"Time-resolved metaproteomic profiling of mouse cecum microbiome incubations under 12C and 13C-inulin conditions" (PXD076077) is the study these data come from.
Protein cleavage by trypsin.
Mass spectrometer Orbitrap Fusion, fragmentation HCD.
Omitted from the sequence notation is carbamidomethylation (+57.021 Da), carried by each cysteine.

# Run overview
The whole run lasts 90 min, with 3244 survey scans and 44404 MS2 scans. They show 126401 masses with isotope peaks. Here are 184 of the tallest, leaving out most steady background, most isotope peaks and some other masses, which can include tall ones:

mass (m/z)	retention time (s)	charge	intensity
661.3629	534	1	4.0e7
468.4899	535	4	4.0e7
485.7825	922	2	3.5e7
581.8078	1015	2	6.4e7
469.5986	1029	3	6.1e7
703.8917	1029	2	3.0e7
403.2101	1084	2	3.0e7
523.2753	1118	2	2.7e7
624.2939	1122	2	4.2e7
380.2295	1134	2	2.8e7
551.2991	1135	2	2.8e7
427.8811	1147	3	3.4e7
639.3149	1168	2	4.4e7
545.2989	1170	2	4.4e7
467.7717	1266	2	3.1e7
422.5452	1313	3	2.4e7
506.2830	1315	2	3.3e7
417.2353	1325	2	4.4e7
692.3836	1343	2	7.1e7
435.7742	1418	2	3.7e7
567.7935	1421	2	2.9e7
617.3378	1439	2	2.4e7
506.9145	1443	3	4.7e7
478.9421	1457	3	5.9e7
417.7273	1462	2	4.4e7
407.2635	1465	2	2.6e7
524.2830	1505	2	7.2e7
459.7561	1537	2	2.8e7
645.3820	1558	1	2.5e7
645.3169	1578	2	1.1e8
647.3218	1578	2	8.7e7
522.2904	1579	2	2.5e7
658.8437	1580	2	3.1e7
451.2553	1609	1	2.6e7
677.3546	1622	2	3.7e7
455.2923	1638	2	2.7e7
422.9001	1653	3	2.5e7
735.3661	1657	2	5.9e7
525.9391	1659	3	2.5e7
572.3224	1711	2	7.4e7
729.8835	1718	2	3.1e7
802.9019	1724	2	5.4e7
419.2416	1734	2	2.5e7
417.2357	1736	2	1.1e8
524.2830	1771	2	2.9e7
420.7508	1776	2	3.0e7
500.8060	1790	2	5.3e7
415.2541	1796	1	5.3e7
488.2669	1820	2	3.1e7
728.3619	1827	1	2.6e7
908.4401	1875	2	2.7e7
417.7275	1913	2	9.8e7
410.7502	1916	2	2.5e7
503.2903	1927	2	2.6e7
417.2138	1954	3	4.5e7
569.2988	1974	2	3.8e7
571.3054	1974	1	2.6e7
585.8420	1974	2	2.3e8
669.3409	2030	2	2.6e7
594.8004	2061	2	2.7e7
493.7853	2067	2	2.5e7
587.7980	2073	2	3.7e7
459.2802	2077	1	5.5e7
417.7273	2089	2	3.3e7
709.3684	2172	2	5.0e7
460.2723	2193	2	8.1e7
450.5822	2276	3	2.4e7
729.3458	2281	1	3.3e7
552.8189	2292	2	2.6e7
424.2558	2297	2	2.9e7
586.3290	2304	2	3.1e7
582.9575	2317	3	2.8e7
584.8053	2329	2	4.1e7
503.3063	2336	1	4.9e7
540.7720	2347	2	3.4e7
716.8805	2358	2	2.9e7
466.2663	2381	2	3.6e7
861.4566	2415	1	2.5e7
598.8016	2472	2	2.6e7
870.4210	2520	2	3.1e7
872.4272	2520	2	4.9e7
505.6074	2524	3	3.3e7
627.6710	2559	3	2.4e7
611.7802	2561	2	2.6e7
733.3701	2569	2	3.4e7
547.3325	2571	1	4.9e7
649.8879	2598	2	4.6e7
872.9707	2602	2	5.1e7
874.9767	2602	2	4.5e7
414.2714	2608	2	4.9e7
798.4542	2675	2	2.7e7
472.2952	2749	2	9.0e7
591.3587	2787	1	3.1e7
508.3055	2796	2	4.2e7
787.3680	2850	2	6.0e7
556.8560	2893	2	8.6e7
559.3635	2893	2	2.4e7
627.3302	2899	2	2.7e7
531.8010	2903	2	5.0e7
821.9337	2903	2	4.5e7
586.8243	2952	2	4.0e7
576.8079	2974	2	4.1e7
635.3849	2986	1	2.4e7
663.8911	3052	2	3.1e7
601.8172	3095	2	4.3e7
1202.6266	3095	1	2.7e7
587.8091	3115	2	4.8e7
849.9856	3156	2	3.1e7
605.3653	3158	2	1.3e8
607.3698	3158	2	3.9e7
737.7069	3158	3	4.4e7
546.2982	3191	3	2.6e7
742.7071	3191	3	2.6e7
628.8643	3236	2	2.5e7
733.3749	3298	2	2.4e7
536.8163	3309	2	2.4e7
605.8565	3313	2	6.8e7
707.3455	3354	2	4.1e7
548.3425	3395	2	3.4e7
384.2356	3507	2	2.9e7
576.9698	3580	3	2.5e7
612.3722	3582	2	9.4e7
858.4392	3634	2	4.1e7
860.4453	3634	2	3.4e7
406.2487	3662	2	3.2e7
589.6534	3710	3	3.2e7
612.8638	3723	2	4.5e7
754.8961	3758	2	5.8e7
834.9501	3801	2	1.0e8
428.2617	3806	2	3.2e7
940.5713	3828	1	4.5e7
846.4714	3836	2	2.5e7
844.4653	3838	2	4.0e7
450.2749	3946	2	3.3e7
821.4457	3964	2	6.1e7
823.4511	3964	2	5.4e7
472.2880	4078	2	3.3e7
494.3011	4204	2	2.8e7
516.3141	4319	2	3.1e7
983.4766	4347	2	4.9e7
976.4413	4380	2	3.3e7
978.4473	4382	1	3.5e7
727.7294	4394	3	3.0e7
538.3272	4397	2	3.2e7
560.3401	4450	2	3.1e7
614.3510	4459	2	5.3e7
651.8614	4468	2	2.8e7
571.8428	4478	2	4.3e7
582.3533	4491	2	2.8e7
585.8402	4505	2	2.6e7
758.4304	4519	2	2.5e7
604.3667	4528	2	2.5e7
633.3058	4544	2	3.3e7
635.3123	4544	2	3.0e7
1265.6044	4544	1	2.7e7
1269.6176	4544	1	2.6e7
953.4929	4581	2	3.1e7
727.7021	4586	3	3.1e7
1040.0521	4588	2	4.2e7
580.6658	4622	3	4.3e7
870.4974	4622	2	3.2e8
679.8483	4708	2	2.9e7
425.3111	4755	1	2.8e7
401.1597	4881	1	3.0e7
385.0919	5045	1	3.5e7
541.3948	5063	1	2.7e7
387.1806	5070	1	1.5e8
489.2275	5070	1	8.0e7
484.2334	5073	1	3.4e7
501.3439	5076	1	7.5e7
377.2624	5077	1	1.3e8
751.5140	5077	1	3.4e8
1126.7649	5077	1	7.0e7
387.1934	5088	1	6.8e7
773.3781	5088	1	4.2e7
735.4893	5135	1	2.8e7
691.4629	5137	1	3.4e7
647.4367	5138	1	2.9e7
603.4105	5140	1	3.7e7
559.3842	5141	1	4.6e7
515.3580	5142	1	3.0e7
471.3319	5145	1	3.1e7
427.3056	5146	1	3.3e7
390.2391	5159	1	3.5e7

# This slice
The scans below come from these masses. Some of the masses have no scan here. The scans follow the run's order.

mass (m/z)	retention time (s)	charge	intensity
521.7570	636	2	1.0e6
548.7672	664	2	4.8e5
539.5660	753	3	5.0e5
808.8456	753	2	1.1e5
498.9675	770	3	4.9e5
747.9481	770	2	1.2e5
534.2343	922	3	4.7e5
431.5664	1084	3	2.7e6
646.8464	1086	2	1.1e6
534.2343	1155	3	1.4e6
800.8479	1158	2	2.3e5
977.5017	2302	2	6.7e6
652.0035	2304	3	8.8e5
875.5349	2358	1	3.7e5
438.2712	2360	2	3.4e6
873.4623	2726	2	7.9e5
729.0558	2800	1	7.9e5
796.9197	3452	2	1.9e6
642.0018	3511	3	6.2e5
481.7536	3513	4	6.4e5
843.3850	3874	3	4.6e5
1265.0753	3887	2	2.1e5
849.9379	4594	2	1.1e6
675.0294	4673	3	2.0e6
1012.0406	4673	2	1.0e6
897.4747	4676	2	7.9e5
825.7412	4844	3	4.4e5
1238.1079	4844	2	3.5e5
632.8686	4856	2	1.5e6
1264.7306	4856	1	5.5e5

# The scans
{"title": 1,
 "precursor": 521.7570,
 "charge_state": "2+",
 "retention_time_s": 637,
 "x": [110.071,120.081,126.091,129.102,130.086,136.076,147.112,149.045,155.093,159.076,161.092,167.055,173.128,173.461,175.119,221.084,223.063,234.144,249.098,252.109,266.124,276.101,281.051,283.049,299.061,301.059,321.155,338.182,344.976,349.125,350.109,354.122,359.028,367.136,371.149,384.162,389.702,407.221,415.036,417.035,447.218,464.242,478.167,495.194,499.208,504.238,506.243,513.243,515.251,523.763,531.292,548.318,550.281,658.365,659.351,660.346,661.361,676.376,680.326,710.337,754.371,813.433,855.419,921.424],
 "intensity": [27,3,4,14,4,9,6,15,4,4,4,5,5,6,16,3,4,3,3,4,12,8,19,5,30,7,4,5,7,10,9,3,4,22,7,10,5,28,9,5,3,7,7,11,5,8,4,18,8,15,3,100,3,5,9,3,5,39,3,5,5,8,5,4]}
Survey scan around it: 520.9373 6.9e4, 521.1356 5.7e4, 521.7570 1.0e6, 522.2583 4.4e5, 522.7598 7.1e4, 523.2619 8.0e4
Top candidate: DNHQPLYR (confidence 99%)
Labelled peaks:
175.119: y1
338.182: y2
548.318: y4
676.376: y5
813.433: y6
407.221: y6 2+
464.242: y7 2+
367.136: b3
495.194: b4
321.155: y2-NH3
531.292: y4-NH3
659.351: y5-NH3
349.125: b3-H2O
350.109: b3-NH3
478.167: b4-NH3
513.243: prec-NH3 2+
252.109: int(NH)
266.124: int(HQ)
110.071: imm H
136.076: imm Y

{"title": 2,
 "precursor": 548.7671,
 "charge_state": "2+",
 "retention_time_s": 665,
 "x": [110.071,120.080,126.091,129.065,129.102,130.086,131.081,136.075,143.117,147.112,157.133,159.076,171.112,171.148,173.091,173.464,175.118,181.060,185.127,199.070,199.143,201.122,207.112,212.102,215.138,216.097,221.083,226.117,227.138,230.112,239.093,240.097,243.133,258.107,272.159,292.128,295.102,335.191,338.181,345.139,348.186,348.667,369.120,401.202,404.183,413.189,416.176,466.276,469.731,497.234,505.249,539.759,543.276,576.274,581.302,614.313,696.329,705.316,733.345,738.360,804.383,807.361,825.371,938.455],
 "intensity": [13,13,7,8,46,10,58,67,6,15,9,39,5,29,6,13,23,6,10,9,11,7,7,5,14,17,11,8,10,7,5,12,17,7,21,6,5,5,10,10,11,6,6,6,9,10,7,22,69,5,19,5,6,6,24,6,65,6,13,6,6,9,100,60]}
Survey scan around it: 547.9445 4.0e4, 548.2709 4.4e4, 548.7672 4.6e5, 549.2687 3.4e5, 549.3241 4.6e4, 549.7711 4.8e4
Top candidate: SALEN(+0.98)DKYR (confidence 99%)
Labelled peaks:
175.118: y1
338.181: y2
466.276: y3
581.302: y4
696.329: y5
348.667: y5 2+
825.371: y6
413.189: y6 2+
938.455: y7
469.731: y7 2+
505.249: y8 2+
159.076: b2
272.159: b3
401.202: b4
807.361: y6-H2O
404.183: y6-H2O 2+
131.081: a2
539.759: prec-H2O 2+
157.133: int(AL-CO)
185.127: int(AL)
215.138: int(LE-CO)
243.133: int(LE)
136.075: imm Y

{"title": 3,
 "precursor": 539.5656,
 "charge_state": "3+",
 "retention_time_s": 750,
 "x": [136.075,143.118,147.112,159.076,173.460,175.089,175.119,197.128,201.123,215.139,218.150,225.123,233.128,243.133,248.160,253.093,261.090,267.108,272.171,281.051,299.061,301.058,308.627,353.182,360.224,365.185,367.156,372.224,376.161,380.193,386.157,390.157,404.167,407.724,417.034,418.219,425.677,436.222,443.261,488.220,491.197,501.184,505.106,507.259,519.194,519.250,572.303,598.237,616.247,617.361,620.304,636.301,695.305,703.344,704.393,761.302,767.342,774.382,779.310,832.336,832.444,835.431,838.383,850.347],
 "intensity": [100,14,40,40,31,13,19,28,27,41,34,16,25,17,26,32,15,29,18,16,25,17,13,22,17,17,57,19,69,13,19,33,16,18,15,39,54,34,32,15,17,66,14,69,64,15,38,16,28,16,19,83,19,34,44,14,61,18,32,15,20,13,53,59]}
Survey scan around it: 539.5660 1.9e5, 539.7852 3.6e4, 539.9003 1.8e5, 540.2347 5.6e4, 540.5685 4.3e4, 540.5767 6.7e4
Top candidate: EHHDPYAMEAAM(+15.99)AK (confidence 99%)
Labelled peaks:
147.112: y1
218.150: y2
365.185: y3
436.222: y4
507.259: y5
636.301: y6
767.342: y7
838.383: y8
267.108: b2
404.167: b3
519.194: b4
616.247: b5
308.627: b5 2+
779.310: b6
390.157: b6 2+
850.347: b7
425.677: b7 2+
491.197: b8 2+
201.123: y2-NH3
372.224: y4-CH4SO
443.261: y5-CH4SO
572.303: y6-CH4SO
703.344: y7-CH4SO
774.382: y8-CH4SO
386.157: b3-H2O
501.184: b4-H2O
598.237: b5-H2O
761.302: b6-H2O
832.336: b7-H2O
253.093: int(HD)
261.090: int(ME)
136.075: imm Y

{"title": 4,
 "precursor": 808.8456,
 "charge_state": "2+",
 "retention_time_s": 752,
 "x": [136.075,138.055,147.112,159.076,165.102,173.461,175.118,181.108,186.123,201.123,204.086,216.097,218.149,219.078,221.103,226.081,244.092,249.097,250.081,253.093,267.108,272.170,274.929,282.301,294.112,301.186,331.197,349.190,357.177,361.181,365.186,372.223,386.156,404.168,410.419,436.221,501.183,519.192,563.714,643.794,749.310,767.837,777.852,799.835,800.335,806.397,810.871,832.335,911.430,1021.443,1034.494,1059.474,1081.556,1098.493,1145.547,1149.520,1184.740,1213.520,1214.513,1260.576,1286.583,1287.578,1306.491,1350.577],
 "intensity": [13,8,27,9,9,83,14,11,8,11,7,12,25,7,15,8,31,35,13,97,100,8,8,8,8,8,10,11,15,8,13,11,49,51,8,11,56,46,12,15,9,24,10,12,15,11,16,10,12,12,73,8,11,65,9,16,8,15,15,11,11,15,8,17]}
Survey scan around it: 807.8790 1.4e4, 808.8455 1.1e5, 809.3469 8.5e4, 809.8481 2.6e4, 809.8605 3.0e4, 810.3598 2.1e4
Same neutral mass as scan 3, at another charge and at about the same time. A modification may sit on another residue here, which would move the fragments between the two sites. The peaks in common include that scan's b2, b3, b4, y1 and y2.
Top candidate: EHHDPYAM(+15.99)EAAMAK (confidence 55%); else EHHDPYAMEAAM(+15.99)AK (confidence 45%)
Localization is not certain.
Labelled peaks under the best match:
147.112: y1
218.149: y2
349.190: y3
1098.493: y10
1213.520: y11
1350.577: y12
267.108: b2
404.168: b3
519.192: b4
563.714: b9 2+
201.123: y2-NH3
1034.494: y10-CH4SO
1149.520: y11-CH4SO
1286.583: y12-CH4SO
249.097: b2-H2O
386.156: b3-H2O
501.183: b4-H2O
832.335: b7-H2O
799.835: prec-H2O 2+
800.335: prec-NH3 2+
219.078: int(AM(+15.99))
253.093: int(HD)
136.075: imm Y
1214.513: y11 13C
1287.578: y12-CH4SO 13C

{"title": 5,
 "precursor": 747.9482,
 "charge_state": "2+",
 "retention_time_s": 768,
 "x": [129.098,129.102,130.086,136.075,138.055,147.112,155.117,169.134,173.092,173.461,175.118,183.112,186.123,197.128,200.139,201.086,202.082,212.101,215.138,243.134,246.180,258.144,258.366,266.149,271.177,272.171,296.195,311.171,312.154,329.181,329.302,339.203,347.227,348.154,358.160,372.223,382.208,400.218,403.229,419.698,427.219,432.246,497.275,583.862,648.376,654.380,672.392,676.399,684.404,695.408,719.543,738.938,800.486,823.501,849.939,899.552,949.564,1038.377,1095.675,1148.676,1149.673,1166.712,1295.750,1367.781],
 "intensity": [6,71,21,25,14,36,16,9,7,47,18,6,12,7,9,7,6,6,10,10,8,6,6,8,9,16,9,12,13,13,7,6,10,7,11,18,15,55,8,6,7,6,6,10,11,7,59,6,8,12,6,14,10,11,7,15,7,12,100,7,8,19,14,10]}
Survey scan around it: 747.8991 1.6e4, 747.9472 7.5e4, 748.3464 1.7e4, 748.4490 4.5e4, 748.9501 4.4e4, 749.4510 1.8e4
Top candidate: KAEAPVVKPVETVK (confidence 99%)
Labelled peaks:
147.112: y1
246.180: y2
347.227: y3
672.392: y6
800.486: y7
899.552: y8
1095.675: y10
1166.712: y11
583.862: y11 2+
1295.750: y12
648.376: y12 2+
200.139: b2
329.181: b3
400.218: b4
497.275: b5
695.408: b7
823.501: b8
129.102: y1-H2O
130.086: y1-NH3
654.380: y6-H2O
183.112: b2-NH3
311.171: b3-H2O
312.154: b3-NH3
382.208: b4-H2O
339.203: b7-H2O 2+
372.223: a4
738.938: prec-H2O 2+
169.134: int(PV-CO)
173.092: int(AE-CO)
197.128: int(PV)
201.086: int(AE)
296.195: int(PVV)
427.219: int(PVET)

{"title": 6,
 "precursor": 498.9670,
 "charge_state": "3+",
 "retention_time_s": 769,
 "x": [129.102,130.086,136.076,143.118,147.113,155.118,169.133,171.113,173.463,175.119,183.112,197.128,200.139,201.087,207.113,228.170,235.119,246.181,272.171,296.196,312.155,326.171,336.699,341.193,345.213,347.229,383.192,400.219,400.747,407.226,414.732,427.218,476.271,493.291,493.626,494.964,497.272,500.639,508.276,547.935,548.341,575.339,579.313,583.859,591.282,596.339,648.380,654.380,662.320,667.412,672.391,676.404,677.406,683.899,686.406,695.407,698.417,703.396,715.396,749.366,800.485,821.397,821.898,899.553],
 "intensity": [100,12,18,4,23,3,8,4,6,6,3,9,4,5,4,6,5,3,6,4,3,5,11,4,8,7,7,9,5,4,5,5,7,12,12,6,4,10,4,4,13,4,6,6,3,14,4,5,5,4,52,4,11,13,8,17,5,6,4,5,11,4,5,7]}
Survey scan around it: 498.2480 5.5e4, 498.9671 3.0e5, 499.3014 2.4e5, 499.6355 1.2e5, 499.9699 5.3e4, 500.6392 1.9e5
The same neutral mass as scan 5, in a different charge state and at about the same time. Shared peaks include that scan's y1, y2, y3, y6, y7, y8, y11 2+ and y12 2+.
Top candidate: KAEAPVVKPVETVK (confidence 99%)
Labelled peaks:
147.113: y1
246.181: y2
347.229: y3
476.271: y4
575.339: y5
672.391: y6
336.699: y6 2+
800.485: y7
400.747: y7 2+
899.553: y8
548.341: y10 2+
583.859: y11 2+
648.380: y12 2+
683.899: y13 2+
200.139: b2
400.219: b4
497.272: b5
596.339: b6
695.407: b7
129.102: y1-H2O
130.086: y1-NH3
228.170: y2-H2O
654.380: y6-H2O
183.112: b2-NH3
312.155: b3-NH3
383.192: b4-NH3
579.313: b6-NH3
667.412: a7
493.291: prec-NH3 3+
169.133: int(PV-CO)
197.128: int(PV)
201.087: int(AE)
296.196: int(PVV)
326.171: int(PVE)
427.218: int(PVET)
493.626: prec-NH3 3+ 13C

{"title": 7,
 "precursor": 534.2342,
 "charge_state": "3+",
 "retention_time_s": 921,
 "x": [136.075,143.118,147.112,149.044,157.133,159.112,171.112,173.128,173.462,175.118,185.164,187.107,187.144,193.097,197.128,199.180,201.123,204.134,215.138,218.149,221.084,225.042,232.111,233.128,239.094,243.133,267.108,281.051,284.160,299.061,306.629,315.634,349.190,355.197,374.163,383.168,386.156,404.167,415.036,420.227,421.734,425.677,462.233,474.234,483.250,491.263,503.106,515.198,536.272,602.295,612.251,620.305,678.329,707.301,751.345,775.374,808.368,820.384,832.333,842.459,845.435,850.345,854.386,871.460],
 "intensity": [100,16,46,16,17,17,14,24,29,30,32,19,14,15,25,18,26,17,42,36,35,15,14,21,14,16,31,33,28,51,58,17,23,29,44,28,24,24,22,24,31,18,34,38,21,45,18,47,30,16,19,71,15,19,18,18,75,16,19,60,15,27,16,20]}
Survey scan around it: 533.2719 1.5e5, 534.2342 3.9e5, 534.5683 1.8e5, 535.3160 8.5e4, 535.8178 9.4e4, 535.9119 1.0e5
Against scan 3, the neutral mass is about 15.99 Da lighter. Recurring here: that scan's b2, b3, b7, b7 2+, y1 and y2. Shifted by that mass: scan 3's y3 to 349.190, y4 to 420.227, y5 to 491.263, y6 to 620.305, y7 to 751.345.
Top candidate: EHHDPYAMEAAMAK (confidence 99%)
Labelled peaks:
147.112: y1
218.149: y2
349.190: y3
420.227: y4
491.263: y5
620.305: y6
751.345: y7
267.108: b2
404.167: b3
850.345: b7
425.677: b7 2+
201.123: y2-NH3
474.234: y5-NH3
602.295: y6-H2O
386.156: b3-H2O
832.333: b7-H2O
136.075: imm Y

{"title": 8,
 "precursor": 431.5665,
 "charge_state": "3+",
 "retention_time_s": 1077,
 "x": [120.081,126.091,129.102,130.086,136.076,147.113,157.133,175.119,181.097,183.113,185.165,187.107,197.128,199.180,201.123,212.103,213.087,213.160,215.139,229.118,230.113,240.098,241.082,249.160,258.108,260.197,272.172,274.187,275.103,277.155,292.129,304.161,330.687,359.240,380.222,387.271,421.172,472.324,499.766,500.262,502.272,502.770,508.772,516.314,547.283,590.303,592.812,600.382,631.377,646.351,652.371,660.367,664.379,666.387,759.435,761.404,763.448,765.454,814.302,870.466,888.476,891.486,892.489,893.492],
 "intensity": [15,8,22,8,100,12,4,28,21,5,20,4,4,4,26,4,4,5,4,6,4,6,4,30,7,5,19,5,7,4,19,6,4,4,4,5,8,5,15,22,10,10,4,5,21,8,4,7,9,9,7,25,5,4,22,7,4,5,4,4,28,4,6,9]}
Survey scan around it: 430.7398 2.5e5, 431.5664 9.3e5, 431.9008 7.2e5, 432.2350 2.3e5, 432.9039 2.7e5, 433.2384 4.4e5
Top candidate: IYQEVLDKER (confidence 99%)
Labelled peaks:
175.119: y1
304.161: y2
547.283: y4
660.367: y5
330.687: y5 2+
759.435: y6
380.222: y6 2+
888.476: y7
508.772: y8 2+
590.303: y9 2+
277.155: b2
870.466: y7-H2O
499.766: y8-H2O 2+
500.262: y8-NH3 2+
249.160: a2
185.165: int(VL-CO)
201.123: int(EV-CO)
213.160: int(VL)
229.118: int(EV)
230.113: int(QE-CO)
240.098: int(QE-H2O)
258.108: int(QE)
292.129: int(YQ)
421.172: int(YQE)
136.076: imm Y

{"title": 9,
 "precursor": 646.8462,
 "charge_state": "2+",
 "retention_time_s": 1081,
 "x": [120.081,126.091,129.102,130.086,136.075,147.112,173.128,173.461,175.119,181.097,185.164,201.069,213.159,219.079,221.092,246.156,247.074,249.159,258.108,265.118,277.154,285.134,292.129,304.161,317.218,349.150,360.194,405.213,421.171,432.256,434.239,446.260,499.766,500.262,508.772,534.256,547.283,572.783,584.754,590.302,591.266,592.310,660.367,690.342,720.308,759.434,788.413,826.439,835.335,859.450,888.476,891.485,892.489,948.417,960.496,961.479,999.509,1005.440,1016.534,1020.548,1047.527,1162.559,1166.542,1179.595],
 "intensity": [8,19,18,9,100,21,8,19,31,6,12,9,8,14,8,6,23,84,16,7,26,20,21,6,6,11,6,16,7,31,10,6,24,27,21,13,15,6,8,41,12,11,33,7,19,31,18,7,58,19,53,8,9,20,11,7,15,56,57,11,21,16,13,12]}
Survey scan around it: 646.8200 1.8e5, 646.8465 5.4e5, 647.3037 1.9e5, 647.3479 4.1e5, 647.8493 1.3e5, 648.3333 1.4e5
Same neutral mass as scan 8, at another charge and at about the same time. Shared peaks include scan 8's y1, y2, y4, y5, y6, y7, y8 2+ and y9 2+.
Top candidate: IYQEVLDKER (confidence 99%)
Labelled peaks:
175.119: y1
304.161: y2
432.256: y3
547.283: y4
660.367: y5
759.434: y6
888.476: y7
1016.534: y8
508.772: y8 2+
1179.595: y9
590.302: y9 2+
277.154: b2
405.213: b3
534.256: b4
999.509: y8-NH3
499.766: y8-H2O 2+
500.262: y8-NH3 2+
249.159: a2
185.164: int(VL-CO)
213.159: int(VL)
258.108: int(QE)
292.129: int(YQ)
421.171: int(YQE)
136.075: imm Y

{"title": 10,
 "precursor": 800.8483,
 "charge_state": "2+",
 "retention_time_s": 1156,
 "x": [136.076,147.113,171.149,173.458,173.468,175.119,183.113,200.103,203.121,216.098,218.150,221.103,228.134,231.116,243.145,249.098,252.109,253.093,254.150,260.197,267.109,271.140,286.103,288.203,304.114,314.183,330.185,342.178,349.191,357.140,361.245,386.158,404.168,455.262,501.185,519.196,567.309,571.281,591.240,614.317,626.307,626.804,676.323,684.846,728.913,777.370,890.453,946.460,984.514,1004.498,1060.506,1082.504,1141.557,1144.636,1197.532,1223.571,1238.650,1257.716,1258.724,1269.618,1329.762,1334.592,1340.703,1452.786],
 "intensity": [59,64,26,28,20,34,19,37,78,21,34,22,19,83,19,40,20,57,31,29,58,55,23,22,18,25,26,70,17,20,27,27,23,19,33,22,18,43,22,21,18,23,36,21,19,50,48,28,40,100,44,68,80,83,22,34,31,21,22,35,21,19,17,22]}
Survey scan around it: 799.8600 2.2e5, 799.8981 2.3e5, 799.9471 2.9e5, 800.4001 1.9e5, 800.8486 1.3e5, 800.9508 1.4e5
The same neutral mass as scan 7, in a different charge state, but 4 min later. Recurring here: that scan's b2, b3, y1, y2 and y3.
Top candidate: EHHDPYAMEAAMAK (confidence 99%)
Labelled peaks:
147.113: y1
218.150: y2
349.191: y3
1082.504: y10
1197.532: y11
1334.592: y12
267.109: b2
404.168: b3
519.196: b4
591.240: b10 2+
249.098: b2-H2O
386.158: b3-H2O
501.185: b4-H2O
136.076: imm Y
Further peaks fit a co-eluting peptide: AAGAAIGSSRPVAETLK/2 at m/z 799.95, with b3 200.103, y2 260.197, b4 271.140, b5 342.178, y3 361.245, b6 455.262, y11 1144.636, b14 1238.650, y12 1257.716, b16 1452.786

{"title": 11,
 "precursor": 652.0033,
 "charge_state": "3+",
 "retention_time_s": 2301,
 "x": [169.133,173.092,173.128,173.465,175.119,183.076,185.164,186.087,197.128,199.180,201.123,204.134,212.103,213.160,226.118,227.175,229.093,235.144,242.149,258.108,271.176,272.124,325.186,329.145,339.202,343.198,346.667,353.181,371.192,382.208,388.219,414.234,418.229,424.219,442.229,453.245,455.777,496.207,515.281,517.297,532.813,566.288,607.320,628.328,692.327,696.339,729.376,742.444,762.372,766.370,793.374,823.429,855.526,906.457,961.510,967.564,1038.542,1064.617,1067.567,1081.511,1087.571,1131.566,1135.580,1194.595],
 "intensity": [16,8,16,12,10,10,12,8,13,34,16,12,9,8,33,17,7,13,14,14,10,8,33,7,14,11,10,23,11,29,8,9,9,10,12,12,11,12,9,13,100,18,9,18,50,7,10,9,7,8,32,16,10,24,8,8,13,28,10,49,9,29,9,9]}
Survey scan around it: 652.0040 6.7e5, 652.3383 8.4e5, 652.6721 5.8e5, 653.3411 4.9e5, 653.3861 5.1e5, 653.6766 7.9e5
Top candidate: EAGIAPVGQPQITPVSM(+15.99)DK (confidence 90%)
Labelled peaks:
496.207: y4
692.327: y6
346.667: y6 2+
793.374: y7
906.457: y8
1131.566: y10
566.288: y10 2+
258.108: b3
371.192: b4
442.229: b5
823.429: b9
628.328: y6-CH4SO
729.376: y7-CH4SO
1067.567: y10-CH4SO
183.076: b2-H2O
353.181: b4-H2O
424.219: b5-H2O
173.092: a2
343.198: a4
414.234: a5
242.149: int(AGI)
325.186: int(APVG)
339.202: int(PQI)
382.208: int(PVGQ)
607.320: int(PVGQPQ)

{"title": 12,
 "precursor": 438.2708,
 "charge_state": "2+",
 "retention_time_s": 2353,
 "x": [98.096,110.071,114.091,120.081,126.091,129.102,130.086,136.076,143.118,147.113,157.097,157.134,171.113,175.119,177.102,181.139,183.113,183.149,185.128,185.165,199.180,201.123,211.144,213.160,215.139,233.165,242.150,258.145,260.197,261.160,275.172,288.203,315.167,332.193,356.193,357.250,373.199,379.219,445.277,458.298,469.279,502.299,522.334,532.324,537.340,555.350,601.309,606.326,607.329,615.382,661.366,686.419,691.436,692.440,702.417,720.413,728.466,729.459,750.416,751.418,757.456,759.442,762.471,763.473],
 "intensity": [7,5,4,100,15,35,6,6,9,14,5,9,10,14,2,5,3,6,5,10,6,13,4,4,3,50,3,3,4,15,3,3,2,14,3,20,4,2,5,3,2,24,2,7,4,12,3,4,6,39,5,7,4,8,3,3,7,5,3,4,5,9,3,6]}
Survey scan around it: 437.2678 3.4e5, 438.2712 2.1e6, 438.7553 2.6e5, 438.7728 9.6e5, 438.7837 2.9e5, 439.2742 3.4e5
Top candidate: LGFPTPIK isolated at M+3 (confidence 99%)
Labelled peaks:
147.113: y1
260.197: y2
357.250: y3
458.298: y4
555.350: y5
702.417: y6
759.442: y7
171.113: b2
129.102: y1-H2O
130.086: y1-NH3
537.340: y5-H2O
143.118: a2
120.081: imm F
Further peaks fit a co-eluting peptide: FLIGIGQK/2 at m/z 438.27, with b2 261.160, y2 275.172, y3 332.193, y4 445.277, y5 502.299, y6 615.382, y7 728.466

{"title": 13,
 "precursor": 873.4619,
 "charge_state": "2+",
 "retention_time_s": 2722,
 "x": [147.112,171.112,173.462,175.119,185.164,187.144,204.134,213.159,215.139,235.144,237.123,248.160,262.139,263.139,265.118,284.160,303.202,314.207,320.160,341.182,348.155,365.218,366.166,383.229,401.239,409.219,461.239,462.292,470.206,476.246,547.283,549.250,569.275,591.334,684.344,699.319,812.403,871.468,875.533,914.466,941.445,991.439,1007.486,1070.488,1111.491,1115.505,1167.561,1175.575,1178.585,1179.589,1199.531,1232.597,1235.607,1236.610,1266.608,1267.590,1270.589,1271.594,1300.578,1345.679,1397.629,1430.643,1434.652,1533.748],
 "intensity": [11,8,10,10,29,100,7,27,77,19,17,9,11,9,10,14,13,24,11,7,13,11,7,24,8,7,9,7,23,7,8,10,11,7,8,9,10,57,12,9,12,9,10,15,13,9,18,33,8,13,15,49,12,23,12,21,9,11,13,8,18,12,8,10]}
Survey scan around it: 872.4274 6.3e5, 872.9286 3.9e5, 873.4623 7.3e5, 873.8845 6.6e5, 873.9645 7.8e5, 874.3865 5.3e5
Top candidate: IVSTLGPASN(+0.98)DVETITK (confidence 90%)
Labelled peaks:
147.112: y1
248.160: y2
462.292: y4
591.334: y5
1007.486: y9
1175.575: y11
1232.597: y12
1345.679: y13
1533.748: y15
213.159: b2
401.239: b4
383.229: b4-H2O
1266.608: b13-H2O
185.164: a2

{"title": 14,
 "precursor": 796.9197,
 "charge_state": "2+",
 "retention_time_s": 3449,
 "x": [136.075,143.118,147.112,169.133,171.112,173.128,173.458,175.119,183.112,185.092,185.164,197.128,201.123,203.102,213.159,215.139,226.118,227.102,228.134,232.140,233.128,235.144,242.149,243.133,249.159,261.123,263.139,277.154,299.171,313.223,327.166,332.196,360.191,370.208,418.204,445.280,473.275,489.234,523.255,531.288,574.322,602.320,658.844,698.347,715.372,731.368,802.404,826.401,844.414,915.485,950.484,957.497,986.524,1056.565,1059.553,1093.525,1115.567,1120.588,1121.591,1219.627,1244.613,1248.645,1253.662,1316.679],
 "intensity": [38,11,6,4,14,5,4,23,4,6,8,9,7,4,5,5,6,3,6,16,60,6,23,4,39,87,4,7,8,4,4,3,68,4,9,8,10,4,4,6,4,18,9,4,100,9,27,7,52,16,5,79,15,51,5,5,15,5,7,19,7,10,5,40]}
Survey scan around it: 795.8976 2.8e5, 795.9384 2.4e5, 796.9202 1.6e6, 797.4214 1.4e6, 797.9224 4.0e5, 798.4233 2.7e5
Top candidate: YIPYVIEPSLGADR (confidence 99%)
Labelled peaks:
175.119: y1
418.204: y4
531.288: y5
715.372: y7
844.414: y8
957.497: y9
1056.565: y10
1219.627: y11
1316.679: y12
658.844: y12 2+
277.154: b2
698.347: y7-NH3
826.401: y8-H2O
249.159: a2
143.118: int(LG-CO)
171.112: int(LG)
173.128: int(SL-CO)
183.112: int(SL-H2O)
185.092: int(PS)
185.164: int(VI-CO)
201.123: int(SL)
213.159: int(VI)
215.139: int(IE-CO)
227.102: int(EP)
233.128: int(PY-CO)
235.144: int(YV-CO)
242.149: int(LGA)
243.133: int(IE)
261.123: int(PY)
263.139: int(YV)
360.191: int(PYV)
473.275: int(IPYV)
602.320: int(PYVIE)
136.075: imm Y

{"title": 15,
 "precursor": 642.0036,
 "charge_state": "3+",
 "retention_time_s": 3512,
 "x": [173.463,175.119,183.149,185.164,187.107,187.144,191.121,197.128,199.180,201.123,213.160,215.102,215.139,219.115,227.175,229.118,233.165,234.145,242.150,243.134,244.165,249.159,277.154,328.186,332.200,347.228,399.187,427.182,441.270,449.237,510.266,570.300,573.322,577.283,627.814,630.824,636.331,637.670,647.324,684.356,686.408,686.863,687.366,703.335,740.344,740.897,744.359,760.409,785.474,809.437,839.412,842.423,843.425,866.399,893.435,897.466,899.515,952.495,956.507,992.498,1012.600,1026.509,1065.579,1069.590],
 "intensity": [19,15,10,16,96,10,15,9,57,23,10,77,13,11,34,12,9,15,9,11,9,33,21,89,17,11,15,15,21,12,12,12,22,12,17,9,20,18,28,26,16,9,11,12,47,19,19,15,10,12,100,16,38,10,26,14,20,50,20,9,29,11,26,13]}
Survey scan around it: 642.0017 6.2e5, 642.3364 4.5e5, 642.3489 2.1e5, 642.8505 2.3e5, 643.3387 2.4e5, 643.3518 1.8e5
Top candidate: QSDLLLDIEHLHTAYR (confidence 99%)
Labelled peaks:
175.119: y1
510.266: y4
647.324: y5
760.409: y6
897.466: y7
449.237: y7 2+
1026.509: y8
570.300: y9 2+
627.814: y10 2+
684.356: y11 2+
740.897: y12 2+
427.182: b4-NH3
630.824: b11-NH3 2+
636.331: prec-NH3 3+

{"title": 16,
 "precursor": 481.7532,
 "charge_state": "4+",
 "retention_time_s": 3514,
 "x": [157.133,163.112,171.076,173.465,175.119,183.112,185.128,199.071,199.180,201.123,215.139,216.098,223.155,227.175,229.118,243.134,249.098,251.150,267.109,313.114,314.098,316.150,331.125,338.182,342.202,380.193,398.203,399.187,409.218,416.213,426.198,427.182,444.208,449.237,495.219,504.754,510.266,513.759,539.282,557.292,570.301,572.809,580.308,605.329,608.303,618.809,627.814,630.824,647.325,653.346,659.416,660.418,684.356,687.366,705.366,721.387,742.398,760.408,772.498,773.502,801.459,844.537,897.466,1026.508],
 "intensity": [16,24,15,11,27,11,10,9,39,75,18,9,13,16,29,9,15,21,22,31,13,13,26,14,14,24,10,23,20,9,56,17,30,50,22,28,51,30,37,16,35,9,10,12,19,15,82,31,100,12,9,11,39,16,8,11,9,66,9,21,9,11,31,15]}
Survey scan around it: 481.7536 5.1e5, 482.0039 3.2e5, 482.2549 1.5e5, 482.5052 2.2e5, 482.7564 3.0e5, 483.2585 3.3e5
The same neutral mass as scan 15, in a different charge state and at about the same time. Recurring here: that scan's y5, y6, y7, y7 2+, y8, y9 2+, y10 2+ and y11 2+.
Top candidate: QSDLLLDIEHLHTAYR (confidence 99%)
Labelled peaks:
175.119: y1
338.182: y2
409.218: y3
510.266: y4
647.325: y5
760.408: y6
897.466: y7
449.237: y7 2+
1026.508: y8
513.759: y8 2+
570.301: y9 2+
627.814: y10 2+
684.356: y11 2+
216.098: b2
331.125: b3
444.208: b4
557.292: b5
742.398: y6-H2O
504.754: y8-H2O 2+
618.809: y10-H2O 2+
199.071: b2-NH3
313.114: b3-H2O
314.098: b3-NH3
426.198: b4-H2O
427.182: b4-NH3
539.282: b5-H2O
653.346: b6-NH3
630.824: b11-NH3 2+
416.213: a4
199.180: int(LL-CO)
201.123: int(DL-CO)
215.139: int(IE-CO)
223.155: int(HL-CO)
227.175: int(LL)
229.118: int(DL)
243.134: int(IE)
249.098: int(EH-H2O)
251.150: int(HL)
267.109: int(EH)
316.150: int(SDL)
342.202: int(DLL)
380.193: int(IEH)
495.219: int(DIEH)

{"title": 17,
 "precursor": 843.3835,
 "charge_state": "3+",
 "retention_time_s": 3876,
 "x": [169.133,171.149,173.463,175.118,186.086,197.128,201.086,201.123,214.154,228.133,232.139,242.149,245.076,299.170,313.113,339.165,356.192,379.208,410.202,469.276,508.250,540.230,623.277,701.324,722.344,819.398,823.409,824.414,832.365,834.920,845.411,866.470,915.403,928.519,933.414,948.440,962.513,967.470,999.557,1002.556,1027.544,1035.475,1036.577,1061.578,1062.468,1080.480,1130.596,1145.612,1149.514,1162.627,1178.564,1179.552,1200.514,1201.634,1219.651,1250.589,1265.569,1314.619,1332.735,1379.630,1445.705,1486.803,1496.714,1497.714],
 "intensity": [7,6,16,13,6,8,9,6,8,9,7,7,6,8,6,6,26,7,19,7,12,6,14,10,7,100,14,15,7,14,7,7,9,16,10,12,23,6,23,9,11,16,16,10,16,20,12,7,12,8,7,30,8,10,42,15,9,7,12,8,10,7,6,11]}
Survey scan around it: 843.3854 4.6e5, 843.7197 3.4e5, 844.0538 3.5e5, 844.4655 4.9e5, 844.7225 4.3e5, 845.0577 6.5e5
Top candidate: EGTYHIMTFVAENSEPVDEFGR (confidence 99%)
Labelled peaks:
175.118: y1
232.139: y2
379.208: y3
508.250: y4
623.277: y5
722.344: y6
819.398: y7
410.202: y7 2+
948.440: y8
1035.475: y9
1149.514: y10
701.324: b6
832.365: b7
933.414: b8
1080.480: b9
1179.552: b10
1250.589: b11
1379.630: b12
915.403: b8-H2O
1062.468: b9-H2O
169.133: int(PV-CO)
197.128: int(PV)
201.086: int(AE)
245.076: int(DE)
Further peaks fit a co-eluting peptide: QLDEAMAGDNIGALLR/2 at m/z 843.93, with b2 242.149, y9 928.519, y10 999.557, y11 1130.596, y12 1201.634, y14 1445.705

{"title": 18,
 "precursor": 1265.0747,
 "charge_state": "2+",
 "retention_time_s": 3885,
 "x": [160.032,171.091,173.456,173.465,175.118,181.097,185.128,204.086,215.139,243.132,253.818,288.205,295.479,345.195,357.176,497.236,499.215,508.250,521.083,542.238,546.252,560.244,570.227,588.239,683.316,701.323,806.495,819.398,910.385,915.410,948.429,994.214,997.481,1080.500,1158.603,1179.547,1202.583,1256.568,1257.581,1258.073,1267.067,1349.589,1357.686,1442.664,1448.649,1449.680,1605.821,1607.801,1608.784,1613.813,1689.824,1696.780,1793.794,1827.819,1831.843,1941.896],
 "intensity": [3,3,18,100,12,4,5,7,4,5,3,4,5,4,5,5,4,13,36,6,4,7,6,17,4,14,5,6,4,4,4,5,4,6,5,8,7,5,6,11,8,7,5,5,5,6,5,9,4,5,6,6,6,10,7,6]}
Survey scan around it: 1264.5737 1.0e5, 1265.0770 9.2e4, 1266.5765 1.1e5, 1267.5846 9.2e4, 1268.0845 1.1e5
Top candidate: EGTYHIMTFVAENSEPVDEFGR isolated at M+1 (confidence 90%)
Labelled peaks:
175.118: y1
508.250: y4
819.398: y7
1349.589: y12
1448.649: y13
1696.780: y15
1827.819: y16
588.239: b5
701.323: b6
1179.547: b10
570.227: b5-H2O
683.316: b6-H2O
560.244: a5

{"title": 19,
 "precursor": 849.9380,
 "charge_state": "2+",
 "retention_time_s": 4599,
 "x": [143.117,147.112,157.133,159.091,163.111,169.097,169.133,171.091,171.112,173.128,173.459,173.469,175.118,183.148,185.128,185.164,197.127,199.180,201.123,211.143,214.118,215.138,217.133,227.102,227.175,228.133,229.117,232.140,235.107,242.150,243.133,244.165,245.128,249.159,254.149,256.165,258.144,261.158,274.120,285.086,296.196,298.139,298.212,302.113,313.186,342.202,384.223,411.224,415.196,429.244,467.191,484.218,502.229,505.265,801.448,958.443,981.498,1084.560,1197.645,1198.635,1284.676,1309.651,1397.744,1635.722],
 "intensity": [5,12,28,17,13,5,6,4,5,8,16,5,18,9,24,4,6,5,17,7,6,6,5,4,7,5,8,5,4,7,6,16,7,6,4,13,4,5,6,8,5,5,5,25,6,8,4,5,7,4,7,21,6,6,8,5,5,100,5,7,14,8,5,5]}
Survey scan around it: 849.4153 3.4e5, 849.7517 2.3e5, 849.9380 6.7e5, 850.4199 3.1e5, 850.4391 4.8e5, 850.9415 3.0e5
Top candidate: WDISIPADLVEEVGR (confidence 99%)
Labelled peaks:
175.118: y1
232.140: y2
801.448: y7
1084.560: y10
1197.645: y11
1284.676: y12
302.113: b2
415.196: b3
502.229: b4
484.218: b4-H2O
274.120: a2
342.202: int(LVE)
159.091: imm W

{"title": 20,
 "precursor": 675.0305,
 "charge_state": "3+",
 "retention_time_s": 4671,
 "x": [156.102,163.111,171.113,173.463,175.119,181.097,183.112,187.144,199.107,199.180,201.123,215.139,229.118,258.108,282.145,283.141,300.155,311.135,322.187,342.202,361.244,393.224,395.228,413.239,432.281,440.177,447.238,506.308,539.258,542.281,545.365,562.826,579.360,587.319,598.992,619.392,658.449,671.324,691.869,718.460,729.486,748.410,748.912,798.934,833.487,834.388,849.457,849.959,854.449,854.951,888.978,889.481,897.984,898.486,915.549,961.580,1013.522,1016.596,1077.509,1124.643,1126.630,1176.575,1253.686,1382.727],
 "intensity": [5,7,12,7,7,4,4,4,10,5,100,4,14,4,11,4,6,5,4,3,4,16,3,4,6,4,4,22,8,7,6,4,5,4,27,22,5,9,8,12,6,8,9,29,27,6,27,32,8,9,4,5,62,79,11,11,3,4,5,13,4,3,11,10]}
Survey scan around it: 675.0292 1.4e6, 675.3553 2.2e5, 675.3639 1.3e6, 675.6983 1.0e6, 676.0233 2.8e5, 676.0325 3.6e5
Top candidate: DIPTTLEEYKDVLIAFR (confidence 99%)
Labelled peaks:
175.119: y1
322.187: y2
393.224: y3
506.308: y4
619.392: y5
718.460: y6
833.487: y7
961.580: y8
1124.643: y9
562.826: y9 2+
1253.686: y10
1382.727: y11
691.869: y11 2+
748.410: y12 2+
798.934: y13 2+
849.457: y14 2+
897.984: y15 2+
598.992: y15 3+
229.118: b2
888.978: y15-H2O 2+
201.123: a2
171.113: int(PT-CO)
181.097: int(PT-H2O)
187.144: int(TL-CO)
199.107: int(PT)
215.139: int(TL)
282.145: int(PTT-H2O)
300.155: int(PTT)
413.239: int(IPTT)
542.281: int(PTTLE)
671.324: int(PTTLEE)
748.912: y12 2+ 13C
849.959: y14 2+ 13C
889.481: y15-H2O 2+ 13C
898.486: y15 2+ 13C

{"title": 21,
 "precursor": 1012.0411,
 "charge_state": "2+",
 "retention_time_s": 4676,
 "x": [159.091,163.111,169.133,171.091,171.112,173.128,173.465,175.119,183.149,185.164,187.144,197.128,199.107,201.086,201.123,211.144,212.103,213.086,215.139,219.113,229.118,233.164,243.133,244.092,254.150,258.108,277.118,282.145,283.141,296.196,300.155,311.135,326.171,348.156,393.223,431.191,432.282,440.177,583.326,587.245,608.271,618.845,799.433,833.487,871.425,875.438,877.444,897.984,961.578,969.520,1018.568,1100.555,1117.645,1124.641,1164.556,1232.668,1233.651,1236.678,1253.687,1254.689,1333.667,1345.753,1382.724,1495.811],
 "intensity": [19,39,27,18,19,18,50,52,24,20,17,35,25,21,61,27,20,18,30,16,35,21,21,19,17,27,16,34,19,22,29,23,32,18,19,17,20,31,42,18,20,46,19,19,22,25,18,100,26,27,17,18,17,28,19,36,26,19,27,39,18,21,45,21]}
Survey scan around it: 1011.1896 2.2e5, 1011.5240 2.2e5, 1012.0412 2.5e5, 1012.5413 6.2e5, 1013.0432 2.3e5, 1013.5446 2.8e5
The same neutral mass as scan 20, at another charge and at about the same time. Recurring here: scan 20's y1, y3, y7, y8, y9, y10, y11 and y15 2+.
Top candidate: DIPTTLEEYKDVLIAFR (confidence 99%)
Labelled peaks:
175.119: y1
393.223: y3
833.487: y7
961.578: y8
1124.641: y9
1253.687: y10
1382.724: y11
1495.811: y12
897.984: y15 2+
229.118: b2
326.171: b3
201.123: a2
282.145: int(PTT-H2O)
300.155: int(PTT)
1254.689: y10 13C

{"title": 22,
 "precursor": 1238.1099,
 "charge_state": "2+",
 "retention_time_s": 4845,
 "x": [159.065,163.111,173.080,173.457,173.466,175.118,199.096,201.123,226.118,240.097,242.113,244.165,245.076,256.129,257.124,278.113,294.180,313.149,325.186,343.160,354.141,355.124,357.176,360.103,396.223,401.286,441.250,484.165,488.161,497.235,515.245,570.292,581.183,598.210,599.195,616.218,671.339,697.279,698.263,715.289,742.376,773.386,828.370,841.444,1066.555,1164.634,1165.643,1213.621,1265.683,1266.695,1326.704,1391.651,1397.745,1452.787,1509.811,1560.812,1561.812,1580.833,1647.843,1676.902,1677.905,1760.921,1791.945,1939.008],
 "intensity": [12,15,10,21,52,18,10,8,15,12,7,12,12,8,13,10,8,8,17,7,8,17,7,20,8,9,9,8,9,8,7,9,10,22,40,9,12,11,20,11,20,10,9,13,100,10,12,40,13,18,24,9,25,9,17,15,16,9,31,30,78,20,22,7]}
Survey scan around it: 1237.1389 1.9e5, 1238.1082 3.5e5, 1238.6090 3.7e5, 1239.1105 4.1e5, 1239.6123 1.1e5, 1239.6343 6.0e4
Top candidate: QQDEDVLSYALFPQVATEFFK (confidence 99%)
Labelled peaks:
294.180: y2
441.250: y3
570.292: y4
671.339: y5
742.376: y6
841.444: y7
1066.555: y9
1213.621: y10
1326.704: y11
1397.745: y12
1560.812: y13
1647.843: y14
1760.921: y15
257.124: b2
616.218: b5
715.289: b6
828.370: b7
240.097: b2-NH3
354.141: b3-H2O
355.124: b3-NH3
484.165: b4-NH3
598.210: b5-H2O
599.195: b5-NH3
697.279: b6-H2O
698.263: b6-NH3
1391.651: b12-H2O
201.123: int(LS)
226.118: int(PQ)
245.076: int(DE)
325.186: int(PQV)
360.103: int(DED)
396.223: int(PQVA)
488.161: int(QDED)
1561.812: y13 13C

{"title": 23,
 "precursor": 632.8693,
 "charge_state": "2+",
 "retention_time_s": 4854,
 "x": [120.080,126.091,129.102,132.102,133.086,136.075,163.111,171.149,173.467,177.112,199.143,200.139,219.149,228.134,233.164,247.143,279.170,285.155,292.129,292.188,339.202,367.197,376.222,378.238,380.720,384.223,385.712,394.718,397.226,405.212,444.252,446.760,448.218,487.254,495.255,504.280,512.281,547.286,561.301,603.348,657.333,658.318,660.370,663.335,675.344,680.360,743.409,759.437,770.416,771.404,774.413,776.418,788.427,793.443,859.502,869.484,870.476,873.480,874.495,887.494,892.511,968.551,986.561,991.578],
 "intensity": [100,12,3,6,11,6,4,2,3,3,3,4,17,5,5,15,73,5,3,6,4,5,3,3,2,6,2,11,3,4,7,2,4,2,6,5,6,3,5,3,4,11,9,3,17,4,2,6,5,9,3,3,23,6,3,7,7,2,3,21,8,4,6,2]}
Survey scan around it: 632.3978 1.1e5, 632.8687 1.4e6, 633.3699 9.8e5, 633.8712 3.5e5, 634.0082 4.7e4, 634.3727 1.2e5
Top candidate: QVGVQYIVVFL (confidence 99%)
Labelled peaks:
132.102: y1
279.170: y2
378.238: y3
228.134: b2
285.155: b3
384.223: b4
512.281: b5
675.344: b6
788.427: b7
887.494: b8
986.561: b9
367.197: b4-NH3
495.255: b5-NH3
657.333: b6-H2O
658.318: b6-NH3
770.416: b7-H2O
771.404: b7-NH3
869.484: b8-H2O
870.476: b8-NH3
968.551: b9-H2O
200.139: a2
859.502: a8
171.149: int(VV-CO)
199.143: int(VV)
219.149: int(VF-CO)
247.143: int(VF)
292.129: int(QY)
376.222: int(YIV)
405.212: int(QYI)
448.218: int(GVQY)
504.280: int(VQYI)
120.080: imm F
136.075: imm Y

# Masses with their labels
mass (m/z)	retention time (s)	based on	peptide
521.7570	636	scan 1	DNHQPLYR
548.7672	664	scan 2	SALEN(+0.98)DKYR
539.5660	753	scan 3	EHHDPYAMEAAM(+15.99)AK
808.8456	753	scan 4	EHHDPYAM(+15.99)EAAMAK (site uncertain)
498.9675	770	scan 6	KAEAPVVKPVETVK
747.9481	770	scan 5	KAEAPVVKPVETVK
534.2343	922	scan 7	EHHDPYAMEAAMAK
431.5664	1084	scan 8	IYQEVLDKER
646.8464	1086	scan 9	IYQEVLDKER
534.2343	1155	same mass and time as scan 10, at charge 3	EHHDPYAMEAAMAK
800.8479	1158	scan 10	EHHDPYAMEAAMAK
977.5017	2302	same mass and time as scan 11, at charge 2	EAGIAPVGQPQITPVSM(+15.99)DK
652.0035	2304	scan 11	EAGIAPVGQPQITPVSM(+15.99)DK
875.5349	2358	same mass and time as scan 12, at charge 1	LGFPTPIK isolated at M+3
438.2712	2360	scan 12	LGFPTPIK isolated at M+3
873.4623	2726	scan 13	IVSTLGPASN(+0.98)DVETITK
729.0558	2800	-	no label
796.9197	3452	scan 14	YIPYVIEPSLGADR
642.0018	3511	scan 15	QSDLLLDIEHLHTAYR
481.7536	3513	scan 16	QSDLLLDIEHLHTAYR
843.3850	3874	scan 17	EGTYHIMTFVAENSEPVDEFGR
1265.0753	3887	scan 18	EGTYHIMTFVAENSEPVDEFGR isolated at M+1
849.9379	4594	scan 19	WDISIPADLVEEVGR
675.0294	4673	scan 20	DIPTTLEEYKDVLIAFR
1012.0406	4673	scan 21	DIPTTLEEYKDVLIAFR
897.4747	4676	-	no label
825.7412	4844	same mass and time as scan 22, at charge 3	QQDEDVLSYALFPQVATEFFK
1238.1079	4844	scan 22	QQDEDVLSYALFPQVATEFFK
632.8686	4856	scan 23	QVGVQYIVVFL
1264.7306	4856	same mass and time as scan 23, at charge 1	QVGVQYIVVFL